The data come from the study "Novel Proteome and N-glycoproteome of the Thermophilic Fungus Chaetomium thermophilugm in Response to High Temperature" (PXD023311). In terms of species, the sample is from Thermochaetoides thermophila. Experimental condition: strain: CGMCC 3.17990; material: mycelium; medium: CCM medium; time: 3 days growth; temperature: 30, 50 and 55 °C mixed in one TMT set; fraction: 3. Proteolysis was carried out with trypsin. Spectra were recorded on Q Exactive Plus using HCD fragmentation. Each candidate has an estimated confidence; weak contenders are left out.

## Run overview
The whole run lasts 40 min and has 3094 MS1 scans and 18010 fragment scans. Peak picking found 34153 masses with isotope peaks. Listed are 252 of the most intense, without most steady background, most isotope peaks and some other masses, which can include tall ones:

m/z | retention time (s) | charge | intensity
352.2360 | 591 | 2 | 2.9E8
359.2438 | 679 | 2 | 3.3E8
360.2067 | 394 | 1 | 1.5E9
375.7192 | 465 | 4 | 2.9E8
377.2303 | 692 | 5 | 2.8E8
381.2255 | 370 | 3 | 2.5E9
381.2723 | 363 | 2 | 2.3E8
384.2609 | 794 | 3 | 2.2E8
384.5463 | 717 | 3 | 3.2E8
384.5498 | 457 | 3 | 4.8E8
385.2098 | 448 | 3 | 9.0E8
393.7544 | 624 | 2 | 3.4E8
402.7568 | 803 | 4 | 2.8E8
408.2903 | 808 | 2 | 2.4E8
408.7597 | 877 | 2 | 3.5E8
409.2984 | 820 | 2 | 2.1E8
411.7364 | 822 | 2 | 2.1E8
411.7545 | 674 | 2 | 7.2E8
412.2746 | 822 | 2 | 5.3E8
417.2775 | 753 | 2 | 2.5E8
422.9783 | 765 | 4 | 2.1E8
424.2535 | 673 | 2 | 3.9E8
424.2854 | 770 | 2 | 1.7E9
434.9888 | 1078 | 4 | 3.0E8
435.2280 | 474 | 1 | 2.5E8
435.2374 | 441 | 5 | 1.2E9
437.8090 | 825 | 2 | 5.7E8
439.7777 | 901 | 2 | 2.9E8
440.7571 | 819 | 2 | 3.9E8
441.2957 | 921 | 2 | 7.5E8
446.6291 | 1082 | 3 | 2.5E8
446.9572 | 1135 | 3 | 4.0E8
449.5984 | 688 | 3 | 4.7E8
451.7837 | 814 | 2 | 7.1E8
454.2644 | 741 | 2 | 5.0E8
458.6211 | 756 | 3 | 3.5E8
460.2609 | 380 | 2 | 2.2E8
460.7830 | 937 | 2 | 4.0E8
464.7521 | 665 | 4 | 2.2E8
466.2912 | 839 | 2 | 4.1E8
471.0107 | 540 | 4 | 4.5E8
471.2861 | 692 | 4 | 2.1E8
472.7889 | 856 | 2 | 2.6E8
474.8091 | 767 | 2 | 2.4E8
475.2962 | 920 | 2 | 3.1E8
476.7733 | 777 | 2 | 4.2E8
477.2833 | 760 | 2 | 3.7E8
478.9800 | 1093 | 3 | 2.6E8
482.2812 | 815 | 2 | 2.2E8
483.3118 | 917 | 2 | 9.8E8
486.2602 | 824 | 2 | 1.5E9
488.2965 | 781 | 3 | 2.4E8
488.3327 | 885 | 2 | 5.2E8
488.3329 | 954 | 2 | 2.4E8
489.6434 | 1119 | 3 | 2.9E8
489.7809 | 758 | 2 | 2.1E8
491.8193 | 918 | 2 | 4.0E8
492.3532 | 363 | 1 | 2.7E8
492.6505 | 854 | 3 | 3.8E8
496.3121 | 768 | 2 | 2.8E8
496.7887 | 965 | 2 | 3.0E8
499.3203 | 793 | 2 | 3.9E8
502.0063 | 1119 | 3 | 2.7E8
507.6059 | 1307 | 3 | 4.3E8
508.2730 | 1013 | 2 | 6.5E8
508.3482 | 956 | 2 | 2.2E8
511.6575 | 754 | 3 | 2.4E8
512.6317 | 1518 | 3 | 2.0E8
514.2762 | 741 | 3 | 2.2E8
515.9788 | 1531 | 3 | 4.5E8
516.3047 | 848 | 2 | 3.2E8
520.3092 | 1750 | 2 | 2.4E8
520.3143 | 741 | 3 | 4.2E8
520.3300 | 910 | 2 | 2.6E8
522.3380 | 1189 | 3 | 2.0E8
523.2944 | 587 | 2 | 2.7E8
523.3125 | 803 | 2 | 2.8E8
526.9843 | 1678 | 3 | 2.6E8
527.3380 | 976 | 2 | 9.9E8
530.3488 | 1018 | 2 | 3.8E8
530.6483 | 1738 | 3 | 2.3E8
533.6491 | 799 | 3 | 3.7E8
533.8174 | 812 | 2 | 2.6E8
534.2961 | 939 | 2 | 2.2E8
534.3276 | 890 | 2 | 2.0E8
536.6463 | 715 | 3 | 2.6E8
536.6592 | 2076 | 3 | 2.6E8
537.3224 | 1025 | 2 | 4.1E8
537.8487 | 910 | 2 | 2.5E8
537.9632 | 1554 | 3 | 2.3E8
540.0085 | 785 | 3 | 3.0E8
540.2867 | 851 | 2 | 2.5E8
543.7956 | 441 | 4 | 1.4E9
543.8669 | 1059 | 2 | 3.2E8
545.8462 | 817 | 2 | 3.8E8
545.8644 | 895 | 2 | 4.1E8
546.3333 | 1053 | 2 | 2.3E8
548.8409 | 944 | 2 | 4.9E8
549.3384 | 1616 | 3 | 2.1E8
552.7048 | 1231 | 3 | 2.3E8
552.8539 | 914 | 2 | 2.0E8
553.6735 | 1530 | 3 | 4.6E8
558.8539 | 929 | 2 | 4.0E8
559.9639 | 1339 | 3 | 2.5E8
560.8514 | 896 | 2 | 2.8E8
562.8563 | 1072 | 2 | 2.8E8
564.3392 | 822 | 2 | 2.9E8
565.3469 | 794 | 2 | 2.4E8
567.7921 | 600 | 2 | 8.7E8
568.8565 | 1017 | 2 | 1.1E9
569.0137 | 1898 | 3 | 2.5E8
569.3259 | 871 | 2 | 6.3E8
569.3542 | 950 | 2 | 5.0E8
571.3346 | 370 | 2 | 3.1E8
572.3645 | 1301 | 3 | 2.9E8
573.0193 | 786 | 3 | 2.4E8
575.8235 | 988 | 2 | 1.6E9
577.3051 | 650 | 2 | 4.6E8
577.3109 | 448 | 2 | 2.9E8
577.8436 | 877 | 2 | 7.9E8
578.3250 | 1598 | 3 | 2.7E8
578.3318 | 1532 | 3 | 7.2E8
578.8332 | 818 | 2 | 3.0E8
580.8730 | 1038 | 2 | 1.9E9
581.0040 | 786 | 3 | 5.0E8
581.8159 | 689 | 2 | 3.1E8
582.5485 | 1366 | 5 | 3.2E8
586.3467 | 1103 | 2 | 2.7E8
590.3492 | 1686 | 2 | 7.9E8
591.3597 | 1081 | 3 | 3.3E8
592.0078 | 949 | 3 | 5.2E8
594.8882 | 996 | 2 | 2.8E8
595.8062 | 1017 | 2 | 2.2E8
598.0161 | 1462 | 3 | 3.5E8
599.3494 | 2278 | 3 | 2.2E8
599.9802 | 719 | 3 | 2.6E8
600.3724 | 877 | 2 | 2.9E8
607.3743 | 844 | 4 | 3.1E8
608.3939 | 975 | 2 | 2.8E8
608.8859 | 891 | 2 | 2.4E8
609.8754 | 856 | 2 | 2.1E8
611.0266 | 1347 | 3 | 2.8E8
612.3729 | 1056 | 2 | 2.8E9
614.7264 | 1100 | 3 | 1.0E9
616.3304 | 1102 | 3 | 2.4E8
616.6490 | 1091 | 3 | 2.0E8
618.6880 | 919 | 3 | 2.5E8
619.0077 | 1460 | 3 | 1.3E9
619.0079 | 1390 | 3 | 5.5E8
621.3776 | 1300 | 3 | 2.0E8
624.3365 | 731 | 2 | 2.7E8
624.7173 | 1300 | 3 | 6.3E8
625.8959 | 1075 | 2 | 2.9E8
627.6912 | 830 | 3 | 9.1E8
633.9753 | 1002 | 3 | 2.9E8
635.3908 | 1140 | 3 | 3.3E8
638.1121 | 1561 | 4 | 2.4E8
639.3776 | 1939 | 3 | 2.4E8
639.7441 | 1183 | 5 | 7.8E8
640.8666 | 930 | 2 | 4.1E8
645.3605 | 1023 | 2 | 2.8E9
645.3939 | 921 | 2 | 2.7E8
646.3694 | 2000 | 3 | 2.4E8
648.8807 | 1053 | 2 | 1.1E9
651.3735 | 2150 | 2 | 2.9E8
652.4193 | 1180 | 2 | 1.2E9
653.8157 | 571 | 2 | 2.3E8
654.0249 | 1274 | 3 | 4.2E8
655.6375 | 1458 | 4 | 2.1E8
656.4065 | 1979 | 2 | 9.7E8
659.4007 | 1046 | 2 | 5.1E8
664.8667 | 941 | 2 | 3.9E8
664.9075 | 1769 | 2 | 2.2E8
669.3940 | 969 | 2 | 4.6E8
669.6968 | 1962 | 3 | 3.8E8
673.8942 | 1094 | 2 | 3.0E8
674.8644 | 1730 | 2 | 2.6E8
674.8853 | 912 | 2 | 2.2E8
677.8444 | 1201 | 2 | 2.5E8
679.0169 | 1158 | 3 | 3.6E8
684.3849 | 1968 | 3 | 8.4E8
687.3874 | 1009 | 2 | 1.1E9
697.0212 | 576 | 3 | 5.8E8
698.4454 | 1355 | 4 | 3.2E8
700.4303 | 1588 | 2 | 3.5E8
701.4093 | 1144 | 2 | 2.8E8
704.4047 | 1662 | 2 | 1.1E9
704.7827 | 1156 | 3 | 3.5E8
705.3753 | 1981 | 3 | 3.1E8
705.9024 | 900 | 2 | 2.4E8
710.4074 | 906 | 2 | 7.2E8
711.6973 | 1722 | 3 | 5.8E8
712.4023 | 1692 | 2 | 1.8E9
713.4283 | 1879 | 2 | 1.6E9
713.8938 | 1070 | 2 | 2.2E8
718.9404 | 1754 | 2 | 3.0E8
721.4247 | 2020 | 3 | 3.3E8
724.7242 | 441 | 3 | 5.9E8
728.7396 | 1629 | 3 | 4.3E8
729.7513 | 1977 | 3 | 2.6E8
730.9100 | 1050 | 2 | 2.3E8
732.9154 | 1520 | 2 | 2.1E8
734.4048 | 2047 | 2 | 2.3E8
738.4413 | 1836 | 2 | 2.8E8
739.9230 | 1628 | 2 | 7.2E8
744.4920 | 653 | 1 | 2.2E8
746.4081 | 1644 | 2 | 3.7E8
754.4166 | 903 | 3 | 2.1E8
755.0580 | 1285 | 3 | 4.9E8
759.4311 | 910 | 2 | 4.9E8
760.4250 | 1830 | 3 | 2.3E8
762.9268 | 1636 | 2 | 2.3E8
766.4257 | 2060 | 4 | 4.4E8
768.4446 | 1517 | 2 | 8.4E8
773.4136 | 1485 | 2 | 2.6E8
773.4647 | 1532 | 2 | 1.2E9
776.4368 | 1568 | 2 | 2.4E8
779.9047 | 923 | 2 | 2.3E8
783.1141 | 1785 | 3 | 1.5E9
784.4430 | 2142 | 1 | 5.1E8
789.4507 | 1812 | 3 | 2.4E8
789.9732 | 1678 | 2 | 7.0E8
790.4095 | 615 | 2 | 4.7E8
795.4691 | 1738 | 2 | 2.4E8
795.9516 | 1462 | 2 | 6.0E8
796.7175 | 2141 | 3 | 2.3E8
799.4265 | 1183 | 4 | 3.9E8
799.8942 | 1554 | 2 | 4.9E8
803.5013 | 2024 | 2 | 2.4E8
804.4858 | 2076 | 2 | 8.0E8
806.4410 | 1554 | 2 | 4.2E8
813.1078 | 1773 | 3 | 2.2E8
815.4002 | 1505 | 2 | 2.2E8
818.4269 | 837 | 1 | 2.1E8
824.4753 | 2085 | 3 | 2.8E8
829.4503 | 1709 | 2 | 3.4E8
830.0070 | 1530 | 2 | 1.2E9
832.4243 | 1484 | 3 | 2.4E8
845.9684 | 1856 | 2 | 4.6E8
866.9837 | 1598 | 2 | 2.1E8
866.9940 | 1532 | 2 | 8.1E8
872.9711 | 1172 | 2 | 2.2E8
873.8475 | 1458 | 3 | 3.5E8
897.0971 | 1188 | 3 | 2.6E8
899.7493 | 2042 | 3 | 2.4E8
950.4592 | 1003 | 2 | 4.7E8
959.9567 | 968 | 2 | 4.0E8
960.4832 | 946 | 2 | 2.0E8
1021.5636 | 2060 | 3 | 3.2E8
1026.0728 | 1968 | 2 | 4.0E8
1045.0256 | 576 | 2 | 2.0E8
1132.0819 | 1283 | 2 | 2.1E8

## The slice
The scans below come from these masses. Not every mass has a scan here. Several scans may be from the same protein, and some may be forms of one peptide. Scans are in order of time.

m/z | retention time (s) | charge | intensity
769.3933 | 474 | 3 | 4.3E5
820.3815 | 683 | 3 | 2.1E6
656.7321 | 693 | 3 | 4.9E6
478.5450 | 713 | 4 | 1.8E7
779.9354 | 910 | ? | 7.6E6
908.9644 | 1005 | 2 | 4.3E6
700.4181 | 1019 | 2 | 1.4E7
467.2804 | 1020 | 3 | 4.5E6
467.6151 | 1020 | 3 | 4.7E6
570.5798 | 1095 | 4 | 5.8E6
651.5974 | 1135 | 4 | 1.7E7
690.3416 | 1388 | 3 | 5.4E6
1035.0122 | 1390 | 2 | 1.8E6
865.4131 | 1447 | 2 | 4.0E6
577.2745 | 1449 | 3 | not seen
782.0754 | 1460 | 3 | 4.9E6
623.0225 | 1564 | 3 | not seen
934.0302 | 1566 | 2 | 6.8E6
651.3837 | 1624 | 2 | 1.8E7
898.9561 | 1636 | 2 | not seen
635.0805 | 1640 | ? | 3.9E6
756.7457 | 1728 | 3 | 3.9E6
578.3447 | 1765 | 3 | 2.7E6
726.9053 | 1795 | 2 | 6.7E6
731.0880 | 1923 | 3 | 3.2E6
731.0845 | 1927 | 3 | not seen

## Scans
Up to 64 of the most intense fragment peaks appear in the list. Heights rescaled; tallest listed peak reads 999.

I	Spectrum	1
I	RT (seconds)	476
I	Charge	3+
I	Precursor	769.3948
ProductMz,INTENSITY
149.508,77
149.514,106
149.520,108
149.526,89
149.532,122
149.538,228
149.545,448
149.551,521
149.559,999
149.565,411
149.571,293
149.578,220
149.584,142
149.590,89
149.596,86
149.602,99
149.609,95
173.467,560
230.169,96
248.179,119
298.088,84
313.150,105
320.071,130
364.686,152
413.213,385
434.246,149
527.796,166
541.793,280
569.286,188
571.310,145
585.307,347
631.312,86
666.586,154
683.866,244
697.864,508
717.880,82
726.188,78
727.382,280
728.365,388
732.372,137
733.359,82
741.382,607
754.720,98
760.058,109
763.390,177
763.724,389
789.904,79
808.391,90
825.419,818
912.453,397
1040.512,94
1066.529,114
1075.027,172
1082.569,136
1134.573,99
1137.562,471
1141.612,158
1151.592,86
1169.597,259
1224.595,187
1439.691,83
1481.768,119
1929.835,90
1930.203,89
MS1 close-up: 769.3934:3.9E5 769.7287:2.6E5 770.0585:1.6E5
What each peak is: [(825.42, "y8"), (741.38, "b12++"), (697.86, "b11++"), (1137.56, "y11"), (912.45, "y9"), (763.72, "precursor-NH3+++"), (728.37, "y7"), (413.21, "y8++"), (585.31, "b9++"), (541.79, "b8++"), (1169.60, "b9"), (569.29, "y11++"), (1224.60, "y12"), (763.39, "precursor-H2O+++"), (1141.61, "a9"), (364.69, "y7++"), (434.25, "b6++"), (732.37, "b12-H2O++"), (1082.57, "b8"), (1481.77, "b12"), (1066.53, "b19++"), (313.15, "QSP internal"), (230.17, "cleaved tag"), (1040.51, "y10"), (808.39, "y8-NH3"), (631.31, "y6"), (1151.59, "b9-H2O"), (1439.69, "y14"), (789.90, "b13++")]
Top hit: (+229.16)-RTPGPESQSPQSPPSGPTNR, very likely
Source protein: PH domain-containing protein (CTHT_0009680, G0S0E0, Chaetomium thermophilum)

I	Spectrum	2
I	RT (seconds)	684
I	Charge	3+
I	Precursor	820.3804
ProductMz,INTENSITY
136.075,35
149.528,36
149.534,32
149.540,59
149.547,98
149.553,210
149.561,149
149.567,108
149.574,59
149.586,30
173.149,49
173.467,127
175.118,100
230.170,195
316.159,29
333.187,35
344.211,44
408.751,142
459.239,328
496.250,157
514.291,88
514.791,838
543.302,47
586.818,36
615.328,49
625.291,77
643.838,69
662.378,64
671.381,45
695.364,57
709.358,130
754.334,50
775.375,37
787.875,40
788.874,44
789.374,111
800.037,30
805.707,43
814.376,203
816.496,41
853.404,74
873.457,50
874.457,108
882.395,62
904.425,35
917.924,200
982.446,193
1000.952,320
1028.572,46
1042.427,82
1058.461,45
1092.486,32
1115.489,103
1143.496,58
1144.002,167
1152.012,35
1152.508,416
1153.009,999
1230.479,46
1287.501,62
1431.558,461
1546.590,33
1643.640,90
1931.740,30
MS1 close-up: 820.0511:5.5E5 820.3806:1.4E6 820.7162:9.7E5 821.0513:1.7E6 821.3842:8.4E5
What each peak is: [(514.79, "b5++"), (1431.56, "y13"), (459.24, "b2"), (1000.95, "y16++"), (814.38, "precursor-H2O+++"), (917.92, "b13++"), (230.17, "cleaved tag"), (982.45, "b14++"), (496.25, "y4"), (408.75, "b3++"), (709.36, "b10++"), (789.37, "b11++"), (175.12, "y1"), (1643.64, "y15"), (1042.43, "y8"), (625.29, "y5"), (853.40, "b12++"), (643.84, "b9++"), (882.40, "y7"), (1287.50, "y11"), (754.33, "y6"), (615.33, "b8++"), (543.30, "b6++"), (1028.57, "b5"), (1230.48, "y10"), (1058.46, "y17++"), (344.21, "b1"), (816.50, "b3"), (586.82, "b7++"), (136.08, "immonium Y"), (333.19, "y3"), (1546.59, "y14"), (1092.49, "b16++"), (316.16, "y3-NH3")]
Top hit: (+229.16)-NDK(+229.16)PDGSGGMC(+57.02)QEEYGTR, near certain
Source protein: chitinase (CTHT_0017780, G0S2M6, Chaetomium thermophilum)

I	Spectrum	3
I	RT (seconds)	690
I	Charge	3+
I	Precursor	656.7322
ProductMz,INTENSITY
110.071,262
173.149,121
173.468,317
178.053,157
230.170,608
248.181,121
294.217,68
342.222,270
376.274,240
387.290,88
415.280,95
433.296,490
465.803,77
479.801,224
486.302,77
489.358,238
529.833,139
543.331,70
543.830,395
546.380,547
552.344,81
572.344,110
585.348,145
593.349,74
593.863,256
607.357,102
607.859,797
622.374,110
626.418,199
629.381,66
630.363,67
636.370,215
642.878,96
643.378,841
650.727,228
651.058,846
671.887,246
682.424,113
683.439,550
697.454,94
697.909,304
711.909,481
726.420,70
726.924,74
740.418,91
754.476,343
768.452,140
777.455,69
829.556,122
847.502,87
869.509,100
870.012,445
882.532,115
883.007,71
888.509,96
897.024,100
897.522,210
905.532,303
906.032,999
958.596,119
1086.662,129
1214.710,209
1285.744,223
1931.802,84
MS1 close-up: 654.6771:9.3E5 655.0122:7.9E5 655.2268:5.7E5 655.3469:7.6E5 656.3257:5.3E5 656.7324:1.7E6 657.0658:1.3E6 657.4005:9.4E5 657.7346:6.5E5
What each peak is: [(651.06, "precursor-NH3+++"), (643.38, "b7++"), (607.86, "b6++"), (230.17, "cleaved tag"), (683.44, "y3"), (543.83, "b5++"), (754.48, "y4"), (342.22, "y3++"), (110.07, "immonium H"), (376.27, "y1"), (489.36, "y2"), (650.73, "precursor-H2O+++"), (479.80, "b4++"), (1285.74, "b7"), (1214.71, "b6"), (1086.66, "b5"), (829.56, "b3"), (958.60, "b4"), (882.53, "y5"), (415.28, "b3++"), (740.42, "b8++"), (294.22, "b1++")]
Top hit: (+229.16)-K(+229.16)LEEQQAH(+57.02)LK(+229.16), likely
Source protein: ATPase inhibitor, mitochondrial (CTHT_0054400, G0SBQ4, Chaetomium thermophilum), if the peptide is right

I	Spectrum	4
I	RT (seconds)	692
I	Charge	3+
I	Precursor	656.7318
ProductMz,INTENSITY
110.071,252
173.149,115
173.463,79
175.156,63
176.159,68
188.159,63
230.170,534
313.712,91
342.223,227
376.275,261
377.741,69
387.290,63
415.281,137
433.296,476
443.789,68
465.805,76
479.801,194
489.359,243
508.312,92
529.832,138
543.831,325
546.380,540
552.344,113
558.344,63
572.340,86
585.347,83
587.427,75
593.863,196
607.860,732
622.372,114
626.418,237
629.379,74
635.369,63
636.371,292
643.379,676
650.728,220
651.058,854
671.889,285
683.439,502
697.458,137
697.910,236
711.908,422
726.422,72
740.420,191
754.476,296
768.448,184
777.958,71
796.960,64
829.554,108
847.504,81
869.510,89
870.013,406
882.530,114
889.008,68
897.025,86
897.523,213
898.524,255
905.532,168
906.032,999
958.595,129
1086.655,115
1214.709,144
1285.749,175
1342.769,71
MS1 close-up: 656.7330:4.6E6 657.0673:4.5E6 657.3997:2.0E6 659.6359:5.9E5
What each peak is: [(651.06, "precursor-NH3+++"), (607.86, "b6++"), (643.38, "b7++"), (230.17, "cleaved tag"), (683.44, "y3"), (543.83, "b5++"), (754.48, "y4"), (376.28, "y1"), (110.07, "immonium H"), (489.36, "y2"), (342.22, "y3++"), (650.73, "precursor-H2O+++"), (479.80, "b4++"), (740.42, "b8++"), (1285.75, "b7"), (1214.71, "b6"), (415.28, "b3++"), (958.60, "b4"), (1086.66, "b5"), (882.53, "y5"), (829.55, "b3"), (587.43, "b1"), (377.74, "y4++"), (796.96, "b9++")]
Top hit: (+229.16)-K(+229.16)LEEQQAH(+57.02)LK(+229.16), likely
Source protein: ATPase inhibitor, mitochondrial (CTHT_0054400, G0SBQ4, Chaetomium thermophilum), if the peptide is right

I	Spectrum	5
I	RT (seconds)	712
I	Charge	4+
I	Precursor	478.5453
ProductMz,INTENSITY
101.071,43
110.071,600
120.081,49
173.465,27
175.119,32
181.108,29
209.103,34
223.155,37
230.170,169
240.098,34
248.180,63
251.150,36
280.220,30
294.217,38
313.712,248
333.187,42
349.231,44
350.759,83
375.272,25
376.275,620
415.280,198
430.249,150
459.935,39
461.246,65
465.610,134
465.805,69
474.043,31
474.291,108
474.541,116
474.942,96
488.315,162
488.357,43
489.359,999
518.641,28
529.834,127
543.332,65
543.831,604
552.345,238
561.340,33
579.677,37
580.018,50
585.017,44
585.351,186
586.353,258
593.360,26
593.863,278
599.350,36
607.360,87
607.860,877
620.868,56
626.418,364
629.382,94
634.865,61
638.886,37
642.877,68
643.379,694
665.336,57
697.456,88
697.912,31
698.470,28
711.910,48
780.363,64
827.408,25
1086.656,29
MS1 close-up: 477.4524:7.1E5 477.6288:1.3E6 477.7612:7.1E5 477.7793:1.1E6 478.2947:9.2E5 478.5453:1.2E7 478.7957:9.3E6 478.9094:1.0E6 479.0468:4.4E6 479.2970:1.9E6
What each peak is: [(489.36, "y2"), (607.86, "b6++"), (643.38, "b7++"), (376.28, "y1"), (543.83, "b5++"), (110.07, "immonium H"), (626.42, "y3"), (313.71, "y3++"), (415.28, "b3++"), (230.17, "cleaved tag"), (474.54, "precursor-NH3++++ isotope"), (474.29, "precursor-NH3++++"), (474.94, "b8+++"), (697.46, "y4"), (350.76, "b2++"), (634.87, "b7-NH3++"), (711.91, "b8++"), (349.23, "y4++"), (101.07, "immonium Q"), (294.22, "b1++"), (223.16, "HL-CO internal"), (599.35, "b6-NH3++"), (251.15, "HL internal"), (209.10, "AH internal"), (474.04, "precursor-H2O++++"), (181.11, "AH-CO internal"), (1086.66, "b5")]
Top hit: (+229.16)-K(+229.16)LEEQQAHLK(+229.16), near certain
Source protein: ATPase inhibitor, mitochondrial (CTHT_0054400, G0SBQ4, Chaetomium thermophilum)

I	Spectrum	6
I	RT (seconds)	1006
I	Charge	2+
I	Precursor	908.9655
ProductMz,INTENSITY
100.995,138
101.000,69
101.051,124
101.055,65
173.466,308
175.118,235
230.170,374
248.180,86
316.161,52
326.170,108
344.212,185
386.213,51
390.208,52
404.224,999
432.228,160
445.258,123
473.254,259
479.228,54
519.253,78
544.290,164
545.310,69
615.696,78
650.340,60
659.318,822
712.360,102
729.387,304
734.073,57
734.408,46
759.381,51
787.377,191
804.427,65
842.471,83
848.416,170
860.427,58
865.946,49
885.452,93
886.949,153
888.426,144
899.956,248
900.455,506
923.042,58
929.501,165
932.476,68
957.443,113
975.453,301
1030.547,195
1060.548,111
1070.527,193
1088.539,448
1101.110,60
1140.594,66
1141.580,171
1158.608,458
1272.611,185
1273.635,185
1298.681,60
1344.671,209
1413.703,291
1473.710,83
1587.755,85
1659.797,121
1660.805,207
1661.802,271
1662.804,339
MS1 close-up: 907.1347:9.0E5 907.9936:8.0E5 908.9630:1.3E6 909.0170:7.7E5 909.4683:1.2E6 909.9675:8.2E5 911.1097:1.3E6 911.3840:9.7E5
What each peak is: [(404.22, "y4"), (659.32, "b4"), (900.46, "precursor-NH3++"), (1158.61, "y11"), (1088.54, "b8"), (230.17, "cleaved tag"), (729.39, "y7"), (975.45, "b7"), (1413.70, "b11"), (473.25, "b2"), (899.96, "precursor-H2O++"), (175.12, "y1"), (1344.67, "y13"), (1030.55, "y10"), (1070.53, "b8-H2O"), (787.38, "b5"), (344.21, "b1"), (1273.64, "y12"), (1141.58, "y11-NH3"), (929.50, "y9"), (544.29, "b3"), (888.43, "b6"), (445.26, "a2"), (957.44, "b7-H2O"), (1060.55, "a8"), (326.17, "PLD internal"), (712.36, "y7-NH3"), (1473.71, "y14"), (842.47, "y8"), (519.25, "y5"), (1140.59, "y11-H2O"), (1298.68, "b10"), (860.43, "a6"), (316.16, "y3-NH3"), (759.38, "a5"), (386.21, "y4-H2O")]
Top hit: (+229.16)-NEADQTSLPLDASAR, near certain
Source protein: Protoheme IX farnesyltransferase, mitochondrial (CTHT_0018240, G0S2S0, Chaetomium thermophilum)

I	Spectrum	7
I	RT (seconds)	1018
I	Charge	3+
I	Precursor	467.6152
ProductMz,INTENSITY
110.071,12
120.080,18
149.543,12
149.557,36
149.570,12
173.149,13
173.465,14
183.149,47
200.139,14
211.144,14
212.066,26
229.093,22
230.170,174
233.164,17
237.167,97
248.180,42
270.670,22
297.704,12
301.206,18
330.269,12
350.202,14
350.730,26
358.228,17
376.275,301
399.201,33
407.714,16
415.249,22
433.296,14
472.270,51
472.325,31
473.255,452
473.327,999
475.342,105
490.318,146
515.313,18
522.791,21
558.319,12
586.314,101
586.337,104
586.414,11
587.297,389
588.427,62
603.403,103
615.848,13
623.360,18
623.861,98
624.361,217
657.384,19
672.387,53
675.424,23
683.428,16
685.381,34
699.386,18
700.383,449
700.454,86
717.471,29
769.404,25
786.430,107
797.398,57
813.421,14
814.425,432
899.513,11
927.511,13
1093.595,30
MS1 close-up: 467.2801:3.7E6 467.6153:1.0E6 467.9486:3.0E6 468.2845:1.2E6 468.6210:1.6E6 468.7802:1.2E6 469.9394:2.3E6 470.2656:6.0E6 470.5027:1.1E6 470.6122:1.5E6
What each peak is: [(473.33, "y2"), (473.26, "b3"), (700.38, "b5"), (814.43, "b6"), (376.28, "y1"), (230.17, "cleaved tag"), (786.43, "a6"), (586.34, "b4"), (237.17, "y2++"), (700.45, "y4"), (797.40, "b6-NH3"), (672.39, "a5"), (183.15, "LP-CO internal"), (350.73, "y4++"), (229.09, "NN internal"), (301.21, "b1"), (358.23, "b2"), (683.43, "y4-NH3"), (211.14, "LP internal"), (927.51, "b7"), (586.41, "y3"), (899.51, "a7")]
Top hit: (+229.16)-AGDINNLPK(+229.16) at M+1, near certain
Source protein: E3 ubiquitin-protein ligase RSP5 (RSP5, G0S9J5, Chaetomium thermophilum)

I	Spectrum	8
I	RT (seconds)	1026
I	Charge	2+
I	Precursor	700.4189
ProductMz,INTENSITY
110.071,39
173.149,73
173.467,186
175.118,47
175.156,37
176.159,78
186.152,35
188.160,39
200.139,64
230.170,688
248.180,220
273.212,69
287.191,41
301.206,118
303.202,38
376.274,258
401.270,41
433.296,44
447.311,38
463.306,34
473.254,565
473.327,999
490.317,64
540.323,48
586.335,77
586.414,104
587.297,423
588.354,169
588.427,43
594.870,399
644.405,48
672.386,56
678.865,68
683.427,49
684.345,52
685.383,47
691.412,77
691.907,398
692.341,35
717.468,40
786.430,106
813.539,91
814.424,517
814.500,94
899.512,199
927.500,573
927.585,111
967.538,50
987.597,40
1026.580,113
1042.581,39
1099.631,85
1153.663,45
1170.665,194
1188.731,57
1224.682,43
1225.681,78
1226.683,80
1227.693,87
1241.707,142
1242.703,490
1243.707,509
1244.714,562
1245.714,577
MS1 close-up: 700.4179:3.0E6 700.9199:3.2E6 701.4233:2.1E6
What each peak is: [(473.33, "y2"), (230.17, "cleaved tag"), (927.50, "b7"), (473.25, "b3"), (814.42, "b6"), (691.91, "precursor-NH3++"), (376.27, "y1"), (899.51, "a7"), (301.21, "b1"), (927.59, "y6"), (786.43, "a6"), (586.41, "y3"), (814.50, "y5"), (1099.63, "y8"), (586.34, "b4"), (691.41, "precursor-H2O++"), (273.21, "a1"), (683.43, "y4-NH3")]
Top hit: (+229.16)-AGDINNLPK(+229.16), near certain
Source protein: E3 ubiquitin-protein ligase RSP5 (RSP5, G0S9J5, Chaetomium thermophilum)

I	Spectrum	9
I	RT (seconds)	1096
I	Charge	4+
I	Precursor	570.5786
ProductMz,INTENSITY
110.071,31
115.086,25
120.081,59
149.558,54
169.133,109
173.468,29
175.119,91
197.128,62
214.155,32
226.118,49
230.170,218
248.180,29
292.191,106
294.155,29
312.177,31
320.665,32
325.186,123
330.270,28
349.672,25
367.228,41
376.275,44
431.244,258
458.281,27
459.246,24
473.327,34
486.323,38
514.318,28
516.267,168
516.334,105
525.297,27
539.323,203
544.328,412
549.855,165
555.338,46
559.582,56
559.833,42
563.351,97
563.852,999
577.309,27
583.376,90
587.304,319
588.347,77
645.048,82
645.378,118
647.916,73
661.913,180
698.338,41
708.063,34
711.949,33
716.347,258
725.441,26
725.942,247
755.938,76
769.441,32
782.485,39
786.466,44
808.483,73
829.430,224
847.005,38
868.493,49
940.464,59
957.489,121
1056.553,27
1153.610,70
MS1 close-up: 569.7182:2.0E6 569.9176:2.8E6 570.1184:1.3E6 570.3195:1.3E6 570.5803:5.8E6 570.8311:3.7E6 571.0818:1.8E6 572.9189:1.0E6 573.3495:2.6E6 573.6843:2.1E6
What each peak is: [(563.85, "b6++"), (544.33, "b3"), (587.30, "y5"), (431.24, "b2"), (716.35, "y6"), (725.94, "b9++"), (829.43, "y7"), (230.17, "cleaved tag"), (661.91, "b8++"), (516.27, "y4"), (325.19, "NLP internal"), (957.49, "y8"), (169.13, "PV-CO internal"), (516.33, "a3"), (175.12, "y1"), (583.38, "PQK(+229.16) internal"), (755.94, "y11++"), (1153.61, "y10"), (197.13, "PV internal"), (940.46, "y8-NH3"), (120.08, "immonium F"), (226.12, "PQ internal"), (868.49, "y13++"), (555.34, "b6-NH3++"), (698.34, "y6-H2O"), (782.49, "b10++"), (847.01, "b11++"), (486.32, "QK(+229.16) internal"), (769.44, "b5"), (110.07, "immonium H"), (312.18, "y2"), (294.16, "y5++"), (1056.55, "y9"), (577.31, "y10++"), (349.67, "y6-H2O++"), (459.25, "y3")]
Top hit: (+229.16)-SNLPQK(+229.16)PVQLEAGFHR, near certain
Source protein: Uncharacterized protein (CTHT_0001040, G0RYY7, Chaetomium thermophilum)

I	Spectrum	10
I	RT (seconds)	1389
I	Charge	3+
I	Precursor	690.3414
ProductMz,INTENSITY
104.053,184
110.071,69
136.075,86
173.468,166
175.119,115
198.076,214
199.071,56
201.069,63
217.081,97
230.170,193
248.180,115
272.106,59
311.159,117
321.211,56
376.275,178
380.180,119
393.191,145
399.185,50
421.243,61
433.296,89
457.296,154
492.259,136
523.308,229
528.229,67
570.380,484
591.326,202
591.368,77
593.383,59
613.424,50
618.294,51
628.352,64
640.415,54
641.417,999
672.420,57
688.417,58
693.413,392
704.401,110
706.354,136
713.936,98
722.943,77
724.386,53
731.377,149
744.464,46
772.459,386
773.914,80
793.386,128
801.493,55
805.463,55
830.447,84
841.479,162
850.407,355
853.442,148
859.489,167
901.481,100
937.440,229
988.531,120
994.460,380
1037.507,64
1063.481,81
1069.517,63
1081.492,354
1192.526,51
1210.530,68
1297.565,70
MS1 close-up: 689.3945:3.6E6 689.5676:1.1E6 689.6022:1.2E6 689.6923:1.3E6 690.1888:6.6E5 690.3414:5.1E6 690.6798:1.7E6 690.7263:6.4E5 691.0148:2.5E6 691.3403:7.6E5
What each peak is: [(641.42, "b5"), (570.38, "b4"), (772.46, "b6"), (994.46, "y10"), (850.41, "y8"), (1081.49, "y11"), (937.44, "y9"), (591.33, "y5"), (230.17, "cleaved tag"), (104.05, "immonium M"), (859.49, "b7"), (841.48, "b7-H2O"), (457.30, "b3"), (393.19, "y3"), (706.35, "y6"), (492.26, "y4"), (793.39, "y7"), (988.53, "b8"), (175.12, "y1"), (217.08, "SE internal"), (1063.48, "y11-H2O"), (1297.57, "y13"), (1210.53, "y12"), (199.07, "SE-H2O internal"), (1192.53, "y12-H2O"), (613.42, "a5"), (744.46, "a6")]
Top hit: (+229.16)-VGALAMSESGSGSDVVSMR, near certain
Source protein: Isovaleryl-CoA dehydrogenase-like protein (CTHT_0013310, G0S1E5, Chaetomium thermophilum)

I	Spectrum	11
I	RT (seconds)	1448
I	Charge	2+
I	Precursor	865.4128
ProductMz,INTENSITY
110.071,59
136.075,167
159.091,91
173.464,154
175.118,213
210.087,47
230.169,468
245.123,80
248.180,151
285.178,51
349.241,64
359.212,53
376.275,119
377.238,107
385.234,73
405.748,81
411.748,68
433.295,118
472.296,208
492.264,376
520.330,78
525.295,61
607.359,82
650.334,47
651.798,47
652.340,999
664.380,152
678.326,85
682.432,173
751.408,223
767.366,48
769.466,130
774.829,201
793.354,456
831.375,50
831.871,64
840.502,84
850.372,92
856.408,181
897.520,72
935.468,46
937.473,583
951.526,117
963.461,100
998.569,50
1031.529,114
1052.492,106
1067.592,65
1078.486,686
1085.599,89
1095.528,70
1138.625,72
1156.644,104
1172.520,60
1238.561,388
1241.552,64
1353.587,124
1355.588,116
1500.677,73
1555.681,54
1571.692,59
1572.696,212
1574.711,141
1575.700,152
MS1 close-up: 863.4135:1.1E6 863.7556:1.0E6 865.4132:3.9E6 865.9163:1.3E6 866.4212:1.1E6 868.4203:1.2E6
What each peak is: [(652.34, "y6"), (1078.49, "b8"), (937.47, "y9"), (230.17, "cleaved tag"), (793.35, "b5"), (1238.56, "y12"), (492.26, "b2"), (175.12, "y1"), (856.41, "precursor-H2O++"), (136.08, "immonium Y"), (1353.59, "y13"), (1355.59, "b11"), (377.24, "b1"), (1052.49, "y10"), (963.46, "b7"), (850.37, "b6"), (678.33, "b4"), (245.12, "y2-NH3"), (349.24, "a1"), (1241.55, "b9"), (767.37, "y7"), (650.33, "a4"), (935.47, "a7")]
Top hit: (+229.16)-FDGEDGLDYGGLSR, near certain
Source protein: E3 ubiquitin-protein ligase RSP5 (RSP5, G0S9J5, Chaetomium thermophilum)

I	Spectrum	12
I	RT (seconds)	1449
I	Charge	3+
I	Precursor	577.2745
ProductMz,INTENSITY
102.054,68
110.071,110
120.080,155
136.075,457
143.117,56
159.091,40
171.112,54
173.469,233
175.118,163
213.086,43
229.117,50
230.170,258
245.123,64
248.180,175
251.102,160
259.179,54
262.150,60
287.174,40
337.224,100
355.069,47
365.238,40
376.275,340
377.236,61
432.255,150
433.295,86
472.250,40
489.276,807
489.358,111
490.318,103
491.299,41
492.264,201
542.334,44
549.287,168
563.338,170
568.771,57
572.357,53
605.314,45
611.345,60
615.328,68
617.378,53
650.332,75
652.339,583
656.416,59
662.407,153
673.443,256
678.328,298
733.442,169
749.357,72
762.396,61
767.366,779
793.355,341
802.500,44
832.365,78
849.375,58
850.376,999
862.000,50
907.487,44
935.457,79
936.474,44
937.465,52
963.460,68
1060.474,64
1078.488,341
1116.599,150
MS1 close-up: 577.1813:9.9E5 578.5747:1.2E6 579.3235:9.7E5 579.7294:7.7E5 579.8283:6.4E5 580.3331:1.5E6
Same neutral mass as scan 11, at another charge and at about the same time. The peaks in common include scan 11's b5, b6, b7, b8, y1, y6, y7 and y9.
What each peak is: [(850.38, "b6"), (489.28, "y5"), (767.37, "y7"), (652.34, "y6"), (136.08, "immonium Y"), (1078.49, "b8"), (793.36, "b5"), (678.33, "b4"), (230.17, "cleaved tag"), (492.26, "b2"), (549.29, "b3"), (175.12, "y1"), (120.08, "immonium F"), (432.26, "y4"), (832.37, "b6-H2O"), (650.33, "a4"), (749.36, "y7-H2O"), (963.46, "b7"), (102.05, "immonium E"), (1060.47, "b8-H2O"), (245.12, "y2-NH3"), (377.24, "b1"), (262.15, "y2"), (143.12, "GL-CO internal"), (171.11, "GL internal"), (937.47, "y9"), (229.12, "LD internal"), (472.25, "y5-NH3")]
Top hit: (+229.16)-FDGEDGLDYGGLSR, very likely
Source protein: E3 ubiquitin-protein ligase RSP5 (RSP5, G0S9J5, Chaetomium thermophilum)

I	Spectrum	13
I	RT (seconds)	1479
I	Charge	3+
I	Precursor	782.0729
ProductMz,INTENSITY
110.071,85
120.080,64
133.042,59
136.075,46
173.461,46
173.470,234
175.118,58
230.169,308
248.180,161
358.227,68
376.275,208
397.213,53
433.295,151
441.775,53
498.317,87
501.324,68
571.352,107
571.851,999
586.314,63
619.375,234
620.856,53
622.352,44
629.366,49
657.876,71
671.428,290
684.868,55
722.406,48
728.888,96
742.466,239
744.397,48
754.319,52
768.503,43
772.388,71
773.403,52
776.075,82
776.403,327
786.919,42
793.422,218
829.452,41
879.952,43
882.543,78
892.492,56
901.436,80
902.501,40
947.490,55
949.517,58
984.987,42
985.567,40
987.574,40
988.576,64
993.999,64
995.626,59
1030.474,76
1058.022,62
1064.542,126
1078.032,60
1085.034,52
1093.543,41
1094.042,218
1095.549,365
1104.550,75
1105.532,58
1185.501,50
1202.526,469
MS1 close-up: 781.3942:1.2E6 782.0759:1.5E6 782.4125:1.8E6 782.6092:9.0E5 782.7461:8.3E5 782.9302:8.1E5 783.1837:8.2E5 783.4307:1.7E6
What each peak is: none made
Top hit: unidentified

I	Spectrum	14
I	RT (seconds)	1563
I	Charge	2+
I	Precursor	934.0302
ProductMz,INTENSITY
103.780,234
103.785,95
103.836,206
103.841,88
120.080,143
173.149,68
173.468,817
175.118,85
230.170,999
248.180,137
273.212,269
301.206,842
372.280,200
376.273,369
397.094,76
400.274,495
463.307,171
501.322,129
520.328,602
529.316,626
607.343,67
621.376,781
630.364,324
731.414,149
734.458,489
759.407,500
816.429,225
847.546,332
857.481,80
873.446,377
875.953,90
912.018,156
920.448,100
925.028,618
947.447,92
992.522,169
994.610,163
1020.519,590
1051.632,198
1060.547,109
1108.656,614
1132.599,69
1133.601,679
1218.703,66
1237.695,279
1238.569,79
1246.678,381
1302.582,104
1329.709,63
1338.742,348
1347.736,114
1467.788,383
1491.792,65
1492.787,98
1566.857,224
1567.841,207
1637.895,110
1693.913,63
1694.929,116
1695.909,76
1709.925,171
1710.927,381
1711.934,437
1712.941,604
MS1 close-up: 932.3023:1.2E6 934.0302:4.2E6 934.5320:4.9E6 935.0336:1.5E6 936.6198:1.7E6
What each peak is: [(230.17, "cleaved tag"), (301.21, "b1"), (621.38, "y4"), (1133.60, "b9"), (529.32, "b3"), (925.03, "precursor-H2O++"), (1108.66, "y9"), (520.33, "y3"), (1020.52, "b8"), (759.41, "b5"), (400.27, "b2"), (734.46, "y5"), (1467.79, "y12"), (1246.68, "b10"), (873.45, "b7"), (376.27, "y1"), (1338.74, "y11"), (847.55, "y6"), (630.36, "b4"), (1237.70, "y10"), (273.21, "a1"), (816.43, "b6"), (1566.86, "y13"), (372.28, "a2"), (1051.63, "y8"), (463.31, "y2"), (992.52, "a8"), (994.61, "y7"), (731.41, "a5"), (120.08, "immonium F"), (501.32, "a3"), (1347.74, "b11"), (1492.79, "b13 isotope"), (1491.79, "b13"), (1329.71, "b11-H2O")]
Top hit: (+229.16)-AVETEGGFLLTGSK(+229.16), near certain
Source protein: Isovaleryl-CoA dehydrogenase-like protein (CTHT_0013310, G0S1E5, Chaetomium thermophilum)

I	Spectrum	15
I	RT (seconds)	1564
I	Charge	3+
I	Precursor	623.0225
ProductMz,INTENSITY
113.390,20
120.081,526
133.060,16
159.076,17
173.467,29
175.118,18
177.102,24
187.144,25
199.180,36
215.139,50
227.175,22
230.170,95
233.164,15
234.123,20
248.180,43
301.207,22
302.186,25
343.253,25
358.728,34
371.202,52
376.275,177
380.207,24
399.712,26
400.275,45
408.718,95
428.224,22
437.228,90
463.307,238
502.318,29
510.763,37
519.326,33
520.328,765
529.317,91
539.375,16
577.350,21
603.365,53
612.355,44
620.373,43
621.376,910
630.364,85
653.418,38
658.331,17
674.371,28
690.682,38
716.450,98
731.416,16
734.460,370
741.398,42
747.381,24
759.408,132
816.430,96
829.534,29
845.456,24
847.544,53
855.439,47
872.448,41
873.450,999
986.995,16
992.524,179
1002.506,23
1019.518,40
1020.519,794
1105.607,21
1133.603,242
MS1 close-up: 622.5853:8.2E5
The same neutral mass as scan 14, in a different charge state and at about the same time. The peaks in common include scan 14's b8, b9, y1, y2, y3, y4, y5 and y6.
What each peak is: [(873.45, "b7"), (621.38, "y4"), (1020.52, "b8"), (520.33, "y3"), (120.08, "immonium F"), (734.46, "y5"), (1133.60, "b9"), (463.31, "y2"), (992.52, "a8"), (376.28, "y1"), (759.41, "b5"), (716.45, "y5-H2O"), (816.43, "b6"), (230.17, "cleaved tag"), (529.32, "b3"), (630.36, "b4"), (847.54, "y6"), (603.37, "y4-H2O"), (215.14, "LT internal"), (855.44, "b7-H2O"), (400.28, "b2"), (612.36, "b4-H2O"), (741.40, "b5-H2O"), (199.18, "LL-CO internal"), (358.73, "y5-H2O++"), (502.32, "y3-H2O"), (829.53, "y6-H2O"), (302.19, "y4-H2O++"), (187.14, "LT-CO internal"), (845.46, "a7"), (1002.51, "b8-H2O"), (301.21, "b1"), (227.18, "LL internal"), (1105.61, "a9"), (159.08, "TG internal"), (731.42, "a5")]
Top hit: (+229.16)-AVETEGGFLLTGSK(+229.16), near certain
Source protein: Isovaleryl-CoA dehydrogenase-like protein (CTHT_0013310, G0S1E5, Chaetomium thermophilum)

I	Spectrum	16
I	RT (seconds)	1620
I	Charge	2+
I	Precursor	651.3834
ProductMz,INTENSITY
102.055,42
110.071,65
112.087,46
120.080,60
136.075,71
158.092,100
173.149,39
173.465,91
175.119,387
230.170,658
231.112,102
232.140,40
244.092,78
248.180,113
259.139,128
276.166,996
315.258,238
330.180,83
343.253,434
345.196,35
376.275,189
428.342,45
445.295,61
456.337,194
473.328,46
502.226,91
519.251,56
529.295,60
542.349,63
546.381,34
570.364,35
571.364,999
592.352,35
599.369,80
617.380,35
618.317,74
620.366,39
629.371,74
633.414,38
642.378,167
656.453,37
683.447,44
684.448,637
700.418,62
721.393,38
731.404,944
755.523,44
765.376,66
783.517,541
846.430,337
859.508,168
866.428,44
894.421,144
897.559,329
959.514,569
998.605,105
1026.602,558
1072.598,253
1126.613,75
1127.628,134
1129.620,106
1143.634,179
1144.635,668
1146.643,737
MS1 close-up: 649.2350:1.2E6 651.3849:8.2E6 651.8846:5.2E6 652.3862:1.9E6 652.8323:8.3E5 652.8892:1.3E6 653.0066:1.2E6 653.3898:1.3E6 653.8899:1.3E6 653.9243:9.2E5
What each peak is: [(571.36, "b3"), (276.17, "y2"), (731.40, "y6"), (230.17, "cleaved tag"), (684.45, "b4"), (959.51, "y8"), (1026.60, "b7"), (783.52, "b5"), (343.25, "b1"), (175.12, "y1"), (846.43, "y7"), (897.56, "b6"), (315.26, "a1"), (456.34, "b2"), (642.38, "precursor-H2O++"), (259.14, "y2-NH3"), (998.61, "a7"), (158.09, "y1-NH3"), (502.23, "y4-NH3"), (244.09, "NE internal"), (618.32, "y5"), (519.25, "y4"), (112.09, "immonium R-NH3"), (428.34, "a2"), (755.52, "a5"), (102.06, "immonium E"), (656.45, "a4")]
Top hit: (+229.16)-LIDLVNETR, near certain
Source protein: Glycogen debranching enzyme (CTHT_0056040, G0SC60, Chaetomium thermophilum)

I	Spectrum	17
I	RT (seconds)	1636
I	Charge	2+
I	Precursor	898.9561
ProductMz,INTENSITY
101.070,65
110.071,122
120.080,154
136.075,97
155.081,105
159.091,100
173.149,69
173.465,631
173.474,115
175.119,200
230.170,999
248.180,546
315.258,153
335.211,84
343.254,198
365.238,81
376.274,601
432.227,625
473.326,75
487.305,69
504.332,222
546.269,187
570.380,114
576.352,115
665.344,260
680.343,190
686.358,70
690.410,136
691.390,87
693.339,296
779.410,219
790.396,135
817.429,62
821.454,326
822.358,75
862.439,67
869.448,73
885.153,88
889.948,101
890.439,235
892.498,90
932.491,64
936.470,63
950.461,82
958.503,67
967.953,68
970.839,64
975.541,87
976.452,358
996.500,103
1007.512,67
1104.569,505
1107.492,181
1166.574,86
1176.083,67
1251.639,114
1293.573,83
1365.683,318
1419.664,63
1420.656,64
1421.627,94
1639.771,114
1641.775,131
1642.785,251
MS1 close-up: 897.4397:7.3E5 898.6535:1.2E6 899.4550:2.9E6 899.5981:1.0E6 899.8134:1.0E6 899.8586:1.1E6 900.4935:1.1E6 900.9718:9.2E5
What each peak is: [(230.17, "cleaved tag"), (432.23, "b2"), (376.27, "y1"), (1104.57, "y7"), (976.45, "b7"), (821.45, "y4"), (1365.68, "y9"), (693.34, "b4"), (665.34, "a4"), (890.44, "precursor-NH3++"), (504.33, "y2"), (546.27, "b3"), (1107.49, "b8"), (120.08, "immonium F"), (690.41, "y3"), (790.40, "b5"), (1251.64, "y8"), (889.95, "precursor-H2O++"), (159.09, "immonium W"), (1421.63, "b10"), (1293.57, "b9"), (487.31, "y2-NH3"), (1007.51, "y6"), (101.07, "immonium Q"), (936.47, "y5")]
Top hit: (+229.16)-SN(+0.98)NFPADMWQK(+229.16), near certain
Source protein: Isovaleryl-CoA dehydrogenase-like protein (CTHT_0013310, G0S1E5, Chaetomium thermophilum)

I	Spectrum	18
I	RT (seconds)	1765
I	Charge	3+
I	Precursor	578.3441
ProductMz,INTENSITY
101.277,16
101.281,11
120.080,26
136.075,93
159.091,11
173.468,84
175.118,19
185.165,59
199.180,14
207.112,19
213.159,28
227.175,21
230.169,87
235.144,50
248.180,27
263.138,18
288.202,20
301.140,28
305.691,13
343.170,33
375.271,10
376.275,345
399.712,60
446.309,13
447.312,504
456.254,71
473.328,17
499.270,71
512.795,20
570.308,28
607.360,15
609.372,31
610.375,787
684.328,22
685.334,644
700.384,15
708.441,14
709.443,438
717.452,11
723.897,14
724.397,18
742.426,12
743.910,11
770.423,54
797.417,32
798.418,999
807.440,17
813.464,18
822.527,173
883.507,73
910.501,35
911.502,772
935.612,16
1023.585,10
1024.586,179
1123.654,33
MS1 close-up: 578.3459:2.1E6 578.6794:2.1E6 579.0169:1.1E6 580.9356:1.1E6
What each peak is: [(798.42, "b6"), (610.38, "y3"), (911.50, "b7"), (685.33, "b5"), (447.31, "y2"), (709.44, "y4"), (376.28, "y1"), (1024.59, "b8"), (822.53, "y5"), (136.08, "immonium Y"), (230.17, "cleaved tag"), (883.51, "a7"), (499.27, "b3"), (185.17, "IV-CO internal"), (770.42, "a6"), (235.14, "VY-CO internal"), (1123.65, "b9"), (609.37, "y9-NH3++"), (213.16, "IV internal"), (570.31, "b4"), (227.18, "LI internal"), (263.14, "VY internal"), (935.61, "y6"), (199.18, "LI-CO internal"), (305.69, "y3++")]
Top hit: (+229.16)-GPDADLIIVYAK(+229.16), near certain
Source protein: Isovaleryl-CoA dehydrogenase-like protein (CTHT_0013310, G0S1E5, Chaetomium thermophilum)

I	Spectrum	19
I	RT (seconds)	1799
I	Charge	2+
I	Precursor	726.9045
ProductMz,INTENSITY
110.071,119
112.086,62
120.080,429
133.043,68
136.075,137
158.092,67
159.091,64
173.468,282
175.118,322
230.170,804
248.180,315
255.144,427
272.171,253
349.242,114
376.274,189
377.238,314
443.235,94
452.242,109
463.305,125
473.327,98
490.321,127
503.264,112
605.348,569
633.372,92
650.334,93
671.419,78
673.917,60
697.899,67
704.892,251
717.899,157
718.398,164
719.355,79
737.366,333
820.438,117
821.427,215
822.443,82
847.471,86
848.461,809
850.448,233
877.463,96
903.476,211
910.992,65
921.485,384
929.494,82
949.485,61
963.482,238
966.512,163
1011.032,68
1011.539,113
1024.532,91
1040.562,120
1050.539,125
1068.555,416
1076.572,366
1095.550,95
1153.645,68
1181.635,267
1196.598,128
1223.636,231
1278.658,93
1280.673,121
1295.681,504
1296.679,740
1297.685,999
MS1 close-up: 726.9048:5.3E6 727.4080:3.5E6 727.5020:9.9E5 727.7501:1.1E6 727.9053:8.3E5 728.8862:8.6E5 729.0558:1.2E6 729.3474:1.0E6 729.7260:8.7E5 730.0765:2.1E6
What each peak is: [(848.46, "y7"), (230.17, "cleaved tag"), (605.35, "b3"), (120.08, "immonium F"), (255.14, "y2-NH3"), (1068.56, "b7"), (921.49, "b6"), (1076.57, "y9"), (175.12, "y1"), (377.24, "b1"), (1181.64, "b8"), (272.17, "y2"), (963.48, "y8"), (903.48, "b6-H2O"), (718.40, "precursor-H2O++ isotope"), (717.90, "precursor-H2O++"), (490.32, "b2"), (1050.54, "b7-H2O"), (1040.56, "a7"), (820.44, "b5"), (349.24, "a1"), (633.37, "y5"), (1153.65, "a8"), (158.09, "y1-NH3"), (112.09, "immonium R-NH3")]
Top hit: (+229.16)-FLDNTTFLPR, near certain
Source protein: Uncharacterized protein (CTHT_0001040, G0RYY7, Chaetomium thermophilum)

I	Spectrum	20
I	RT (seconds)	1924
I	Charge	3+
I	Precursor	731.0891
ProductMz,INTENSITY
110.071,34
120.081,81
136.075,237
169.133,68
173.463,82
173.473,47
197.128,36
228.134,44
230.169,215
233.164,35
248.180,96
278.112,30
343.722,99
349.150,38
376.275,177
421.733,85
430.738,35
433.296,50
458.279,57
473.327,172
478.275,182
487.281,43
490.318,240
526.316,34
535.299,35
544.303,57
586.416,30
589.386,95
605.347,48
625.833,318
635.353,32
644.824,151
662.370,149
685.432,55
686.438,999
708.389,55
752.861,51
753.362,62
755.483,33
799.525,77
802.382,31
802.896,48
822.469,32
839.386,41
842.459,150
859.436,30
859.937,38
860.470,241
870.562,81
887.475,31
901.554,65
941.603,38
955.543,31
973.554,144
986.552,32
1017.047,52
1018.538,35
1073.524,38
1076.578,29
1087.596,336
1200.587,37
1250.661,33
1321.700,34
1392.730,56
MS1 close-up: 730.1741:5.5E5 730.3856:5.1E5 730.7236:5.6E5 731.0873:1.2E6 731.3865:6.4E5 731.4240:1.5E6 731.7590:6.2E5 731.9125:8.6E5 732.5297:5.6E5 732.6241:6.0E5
What each peak is: [(686.44, "y4"), (1087.60, "b8"), (860.47, "b6"), (490.32, "y2"), (136.08, "immonium Y"), (230.17, "cleaved tag"), (376.28, "y1"), (842.46, "b6-H2O"), (662.37, "b4"), (973.55, "b7"), (343.72, "y4++"), (589.39, "y3"), (120.08, "immonium F"), (870.56, "y6"), (799.53, "y5"), (169.13, "PV-CO internal"), (458.28, "b2"), (1392.73, "b11"), (605.35, "b3"), (228.13, "LN internal"), (349.15, "NYA internal"), (941.60, "y7"), (197.13, "PV internal"), (1321.70, "b10"), (1250.66, "b9"), (955.54, "b7-H2O"), (278.11, "NY internal")]
Top hit: (+229.16)-IDFGPTLNYAALPVNK(+229.16), near certain
Source protein: PH domain-containing protein (CTHT_0009680, G0S0E0, Chaetomium thermophilum)

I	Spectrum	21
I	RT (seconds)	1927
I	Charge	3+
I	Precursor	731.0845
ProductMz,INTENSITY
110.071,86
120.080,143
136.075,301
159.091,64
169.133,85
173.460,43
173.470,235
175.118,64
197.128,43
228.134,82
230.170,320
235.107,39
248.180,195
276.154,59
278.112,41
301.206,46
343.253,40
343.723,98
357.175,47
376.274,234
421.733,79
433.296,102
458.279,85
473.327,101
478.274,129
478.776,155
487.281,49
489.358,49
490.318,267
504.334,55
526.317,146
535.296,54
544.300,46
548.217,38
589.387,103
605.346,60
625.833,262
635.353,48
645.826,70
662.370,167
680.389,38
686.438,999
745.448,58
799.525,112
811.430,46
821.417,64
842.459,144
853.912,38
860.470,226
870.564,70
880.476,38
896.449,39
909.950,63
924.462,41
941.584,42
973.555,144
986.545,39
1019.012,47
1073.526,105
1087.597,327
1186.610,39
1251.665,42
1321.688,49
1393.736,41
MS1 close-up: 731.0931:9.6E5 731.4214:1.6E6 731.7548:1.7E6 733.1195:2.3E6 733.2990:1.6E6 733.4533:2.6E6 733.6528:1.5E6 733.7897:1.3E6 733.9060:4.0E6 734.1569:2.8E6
Same precursor as scan 20 and at about the same time. The peaks in common include that scan's b10, y1, y2, y3, y4, y4++, y5 and y6.
What each peak is: [(686.44, "y4"), (1087.60, "b8"), (230.17, "cleaved tag"), (136.08, "immonium Y"), (490.32, "y2"), (376.27, "y1"), (860.47, "b6"), (662.37, "b4"), (842.46, "b6-H2O"), (973.56, "b7"), (120.08, "immonium F"), (799.53, "y5"), (589.39, "y3"), (343.72, "y4++"), (458.28, "b2"), (169.13, "PV-CO internal"), (228.13, "LN internal"), (870.56, "y6"), (605.35, "b3"), (1321.69, "b10"), (197.13, "PV internal"), (278.11, "NY internal"), (343.25, "b1"), (235.11, "YA internal")]
Top hit: (+229.16)-IDFGPTLNYAALPVNK(+229.16), near certain
Source protein: PH domain-containing protein (CTHT_0009680, G0S0E0, Chaetomium thermophilum)

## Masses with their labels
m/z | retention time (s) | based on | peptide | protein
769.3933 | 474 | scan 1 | (+229.16)-RTPGPESQSPQSPPSGPTNR | PH domain-containing protein (G0S0E0)
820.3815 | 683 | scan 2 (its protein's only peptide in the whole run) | (+229.16)-NDK(+229.16)PDGSGGMC(+57.02)QEEYGTR | chitinase (G0S2M6) (rests on one peptide)
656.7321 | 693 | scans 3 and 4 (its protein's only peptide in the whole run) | (+229.16)-K(+229.16)LEEQQAH(+57.02)LK(+229.16) (uncertain) | ATPase inhibitor, mitochondrial (G0SBQ4), if the peptide is right (rests on one peptide)
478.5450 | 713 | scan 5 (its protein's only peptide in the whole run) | (+229.16)-K(+229.16)LEEQQAHLK(+229.16) | ATPase inhibitor, mitochondrial (G0SBQ4) (rests on one peptide)
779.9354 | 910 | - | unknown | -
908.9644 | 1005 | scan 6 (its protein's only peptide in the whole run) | (+229.16)-NEADQTSLPLDASAR | Protoheme IX farnesyltransferase, mitochondrial (G0S2S0) (rests on one peptide)
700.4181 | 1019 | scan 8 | (+229.16)-AGDINNLPK(+229.16) | RSP5
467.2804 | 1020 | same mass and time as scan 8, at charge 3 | (+229.16)-AGDINNLPK(+229.16) | RSP5
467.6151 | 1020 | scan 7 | (+229.16)-AGDINNLPK(+229.16) at M+1 | RSP5
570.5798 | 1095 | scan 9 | (+229.16)-SNLPQK(+229.16)PVQLEAGFHR | Uncharacterized protein (G0RYY7)
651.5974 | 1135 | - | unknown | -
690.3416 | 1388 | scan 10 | (+229.16)-VGALAMSESGSGSDVVSMR | Isovaleryl-CoA dehydrogenase-like protein (G0S1E5)
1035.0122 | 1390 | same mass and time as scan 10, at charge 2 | (+229.16)-VGALAMSESGSGSDVVSMR | Isovaleryl-CoA dehydrogenase-like protein (G0S1E5)
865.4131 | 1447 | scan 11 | (+229.16)-FDGEDGLDYGGLSR | RSP5
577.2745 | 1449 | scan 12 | (+229.16)-FDGEDGLDYGGLSR | RSP5
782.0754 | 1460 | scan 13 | unknown | -
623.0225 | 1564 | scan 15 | (+229.16)-AVETEGGFLLTGSK(+229.16) | Isovaleryl-CoA dehydrogenase-like protein (G0S1E5)
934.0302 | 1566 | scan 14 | (+229.16)-AVETEGGFLLTGSK(+229.16) | Isovaleryl-CoA dehydrogenase-like protein (G0S1E5)
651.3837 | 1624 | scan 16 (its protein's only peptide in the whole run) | (+229.16)-LIDLVNETR | Glycogen debranching enzyme (G0SC60) (rests on one peptide)
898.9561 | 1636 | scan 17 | (+229.16)-SN(+0.98)NFPADMWQK(+229.16) | Isovaleryl-CoA dehydrogenase-like protein (G0S1E5)
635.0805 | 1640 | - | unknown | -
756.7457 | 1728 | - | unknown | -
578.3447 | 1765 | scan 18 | (+229.16)-GPDADLIIVYAK(+229.16) | Isovaleryl-CoA dehydrogenase-like protein (G0S1E5)
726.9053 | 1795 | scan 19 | (+229.16)-FLDNTTFLPR | Uncharacterized protein (G0RYY7)
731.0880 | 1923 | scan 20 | (+229.16)-IDFGPTLNYAALPVNK(+229.16) | PH domain-containing protein (G0S0E0)
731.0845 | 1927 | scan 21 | (+229.16)-IDFGPTLNYAALPVNK(+229.16) | PH domain-containing protein (G0S0E0)

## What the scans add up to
- Scans 1, 20 and 21: 2 peptides of PH domain-containing protein (CTHT_0009680, G0S0E0, Chaetomium thermophilum). These scans cover residues 862-881 and 997-1012 of its 1393 residues.
- Scans 7, 8, 11 and 12: 2 peptides of E3 ubiquitin-protein ligase RSP5 (RSP5, G0S9J5, Chaetomium thermophilum). These scans cover residues 498-511 and 776-784 of its 820 residues.
- Scans 9 and 19: 2 peptides of Uncharacterized protein (CTHT_0001040, G0RYY7, Chaetomium thermophilum). These scans cover residues 378-393 and 499-508 of its 931 residues.
- Scans 10, 14, 15, 17 and 18: 4 peptides of Isovaleryl-CoA dehydrogenase-like protein (CTHT_0013310, G0S1E5, Chaetomium thermophilum). These scans cover residues 83-93, 169-187, 190-203 and 209-220 of its 439 residues.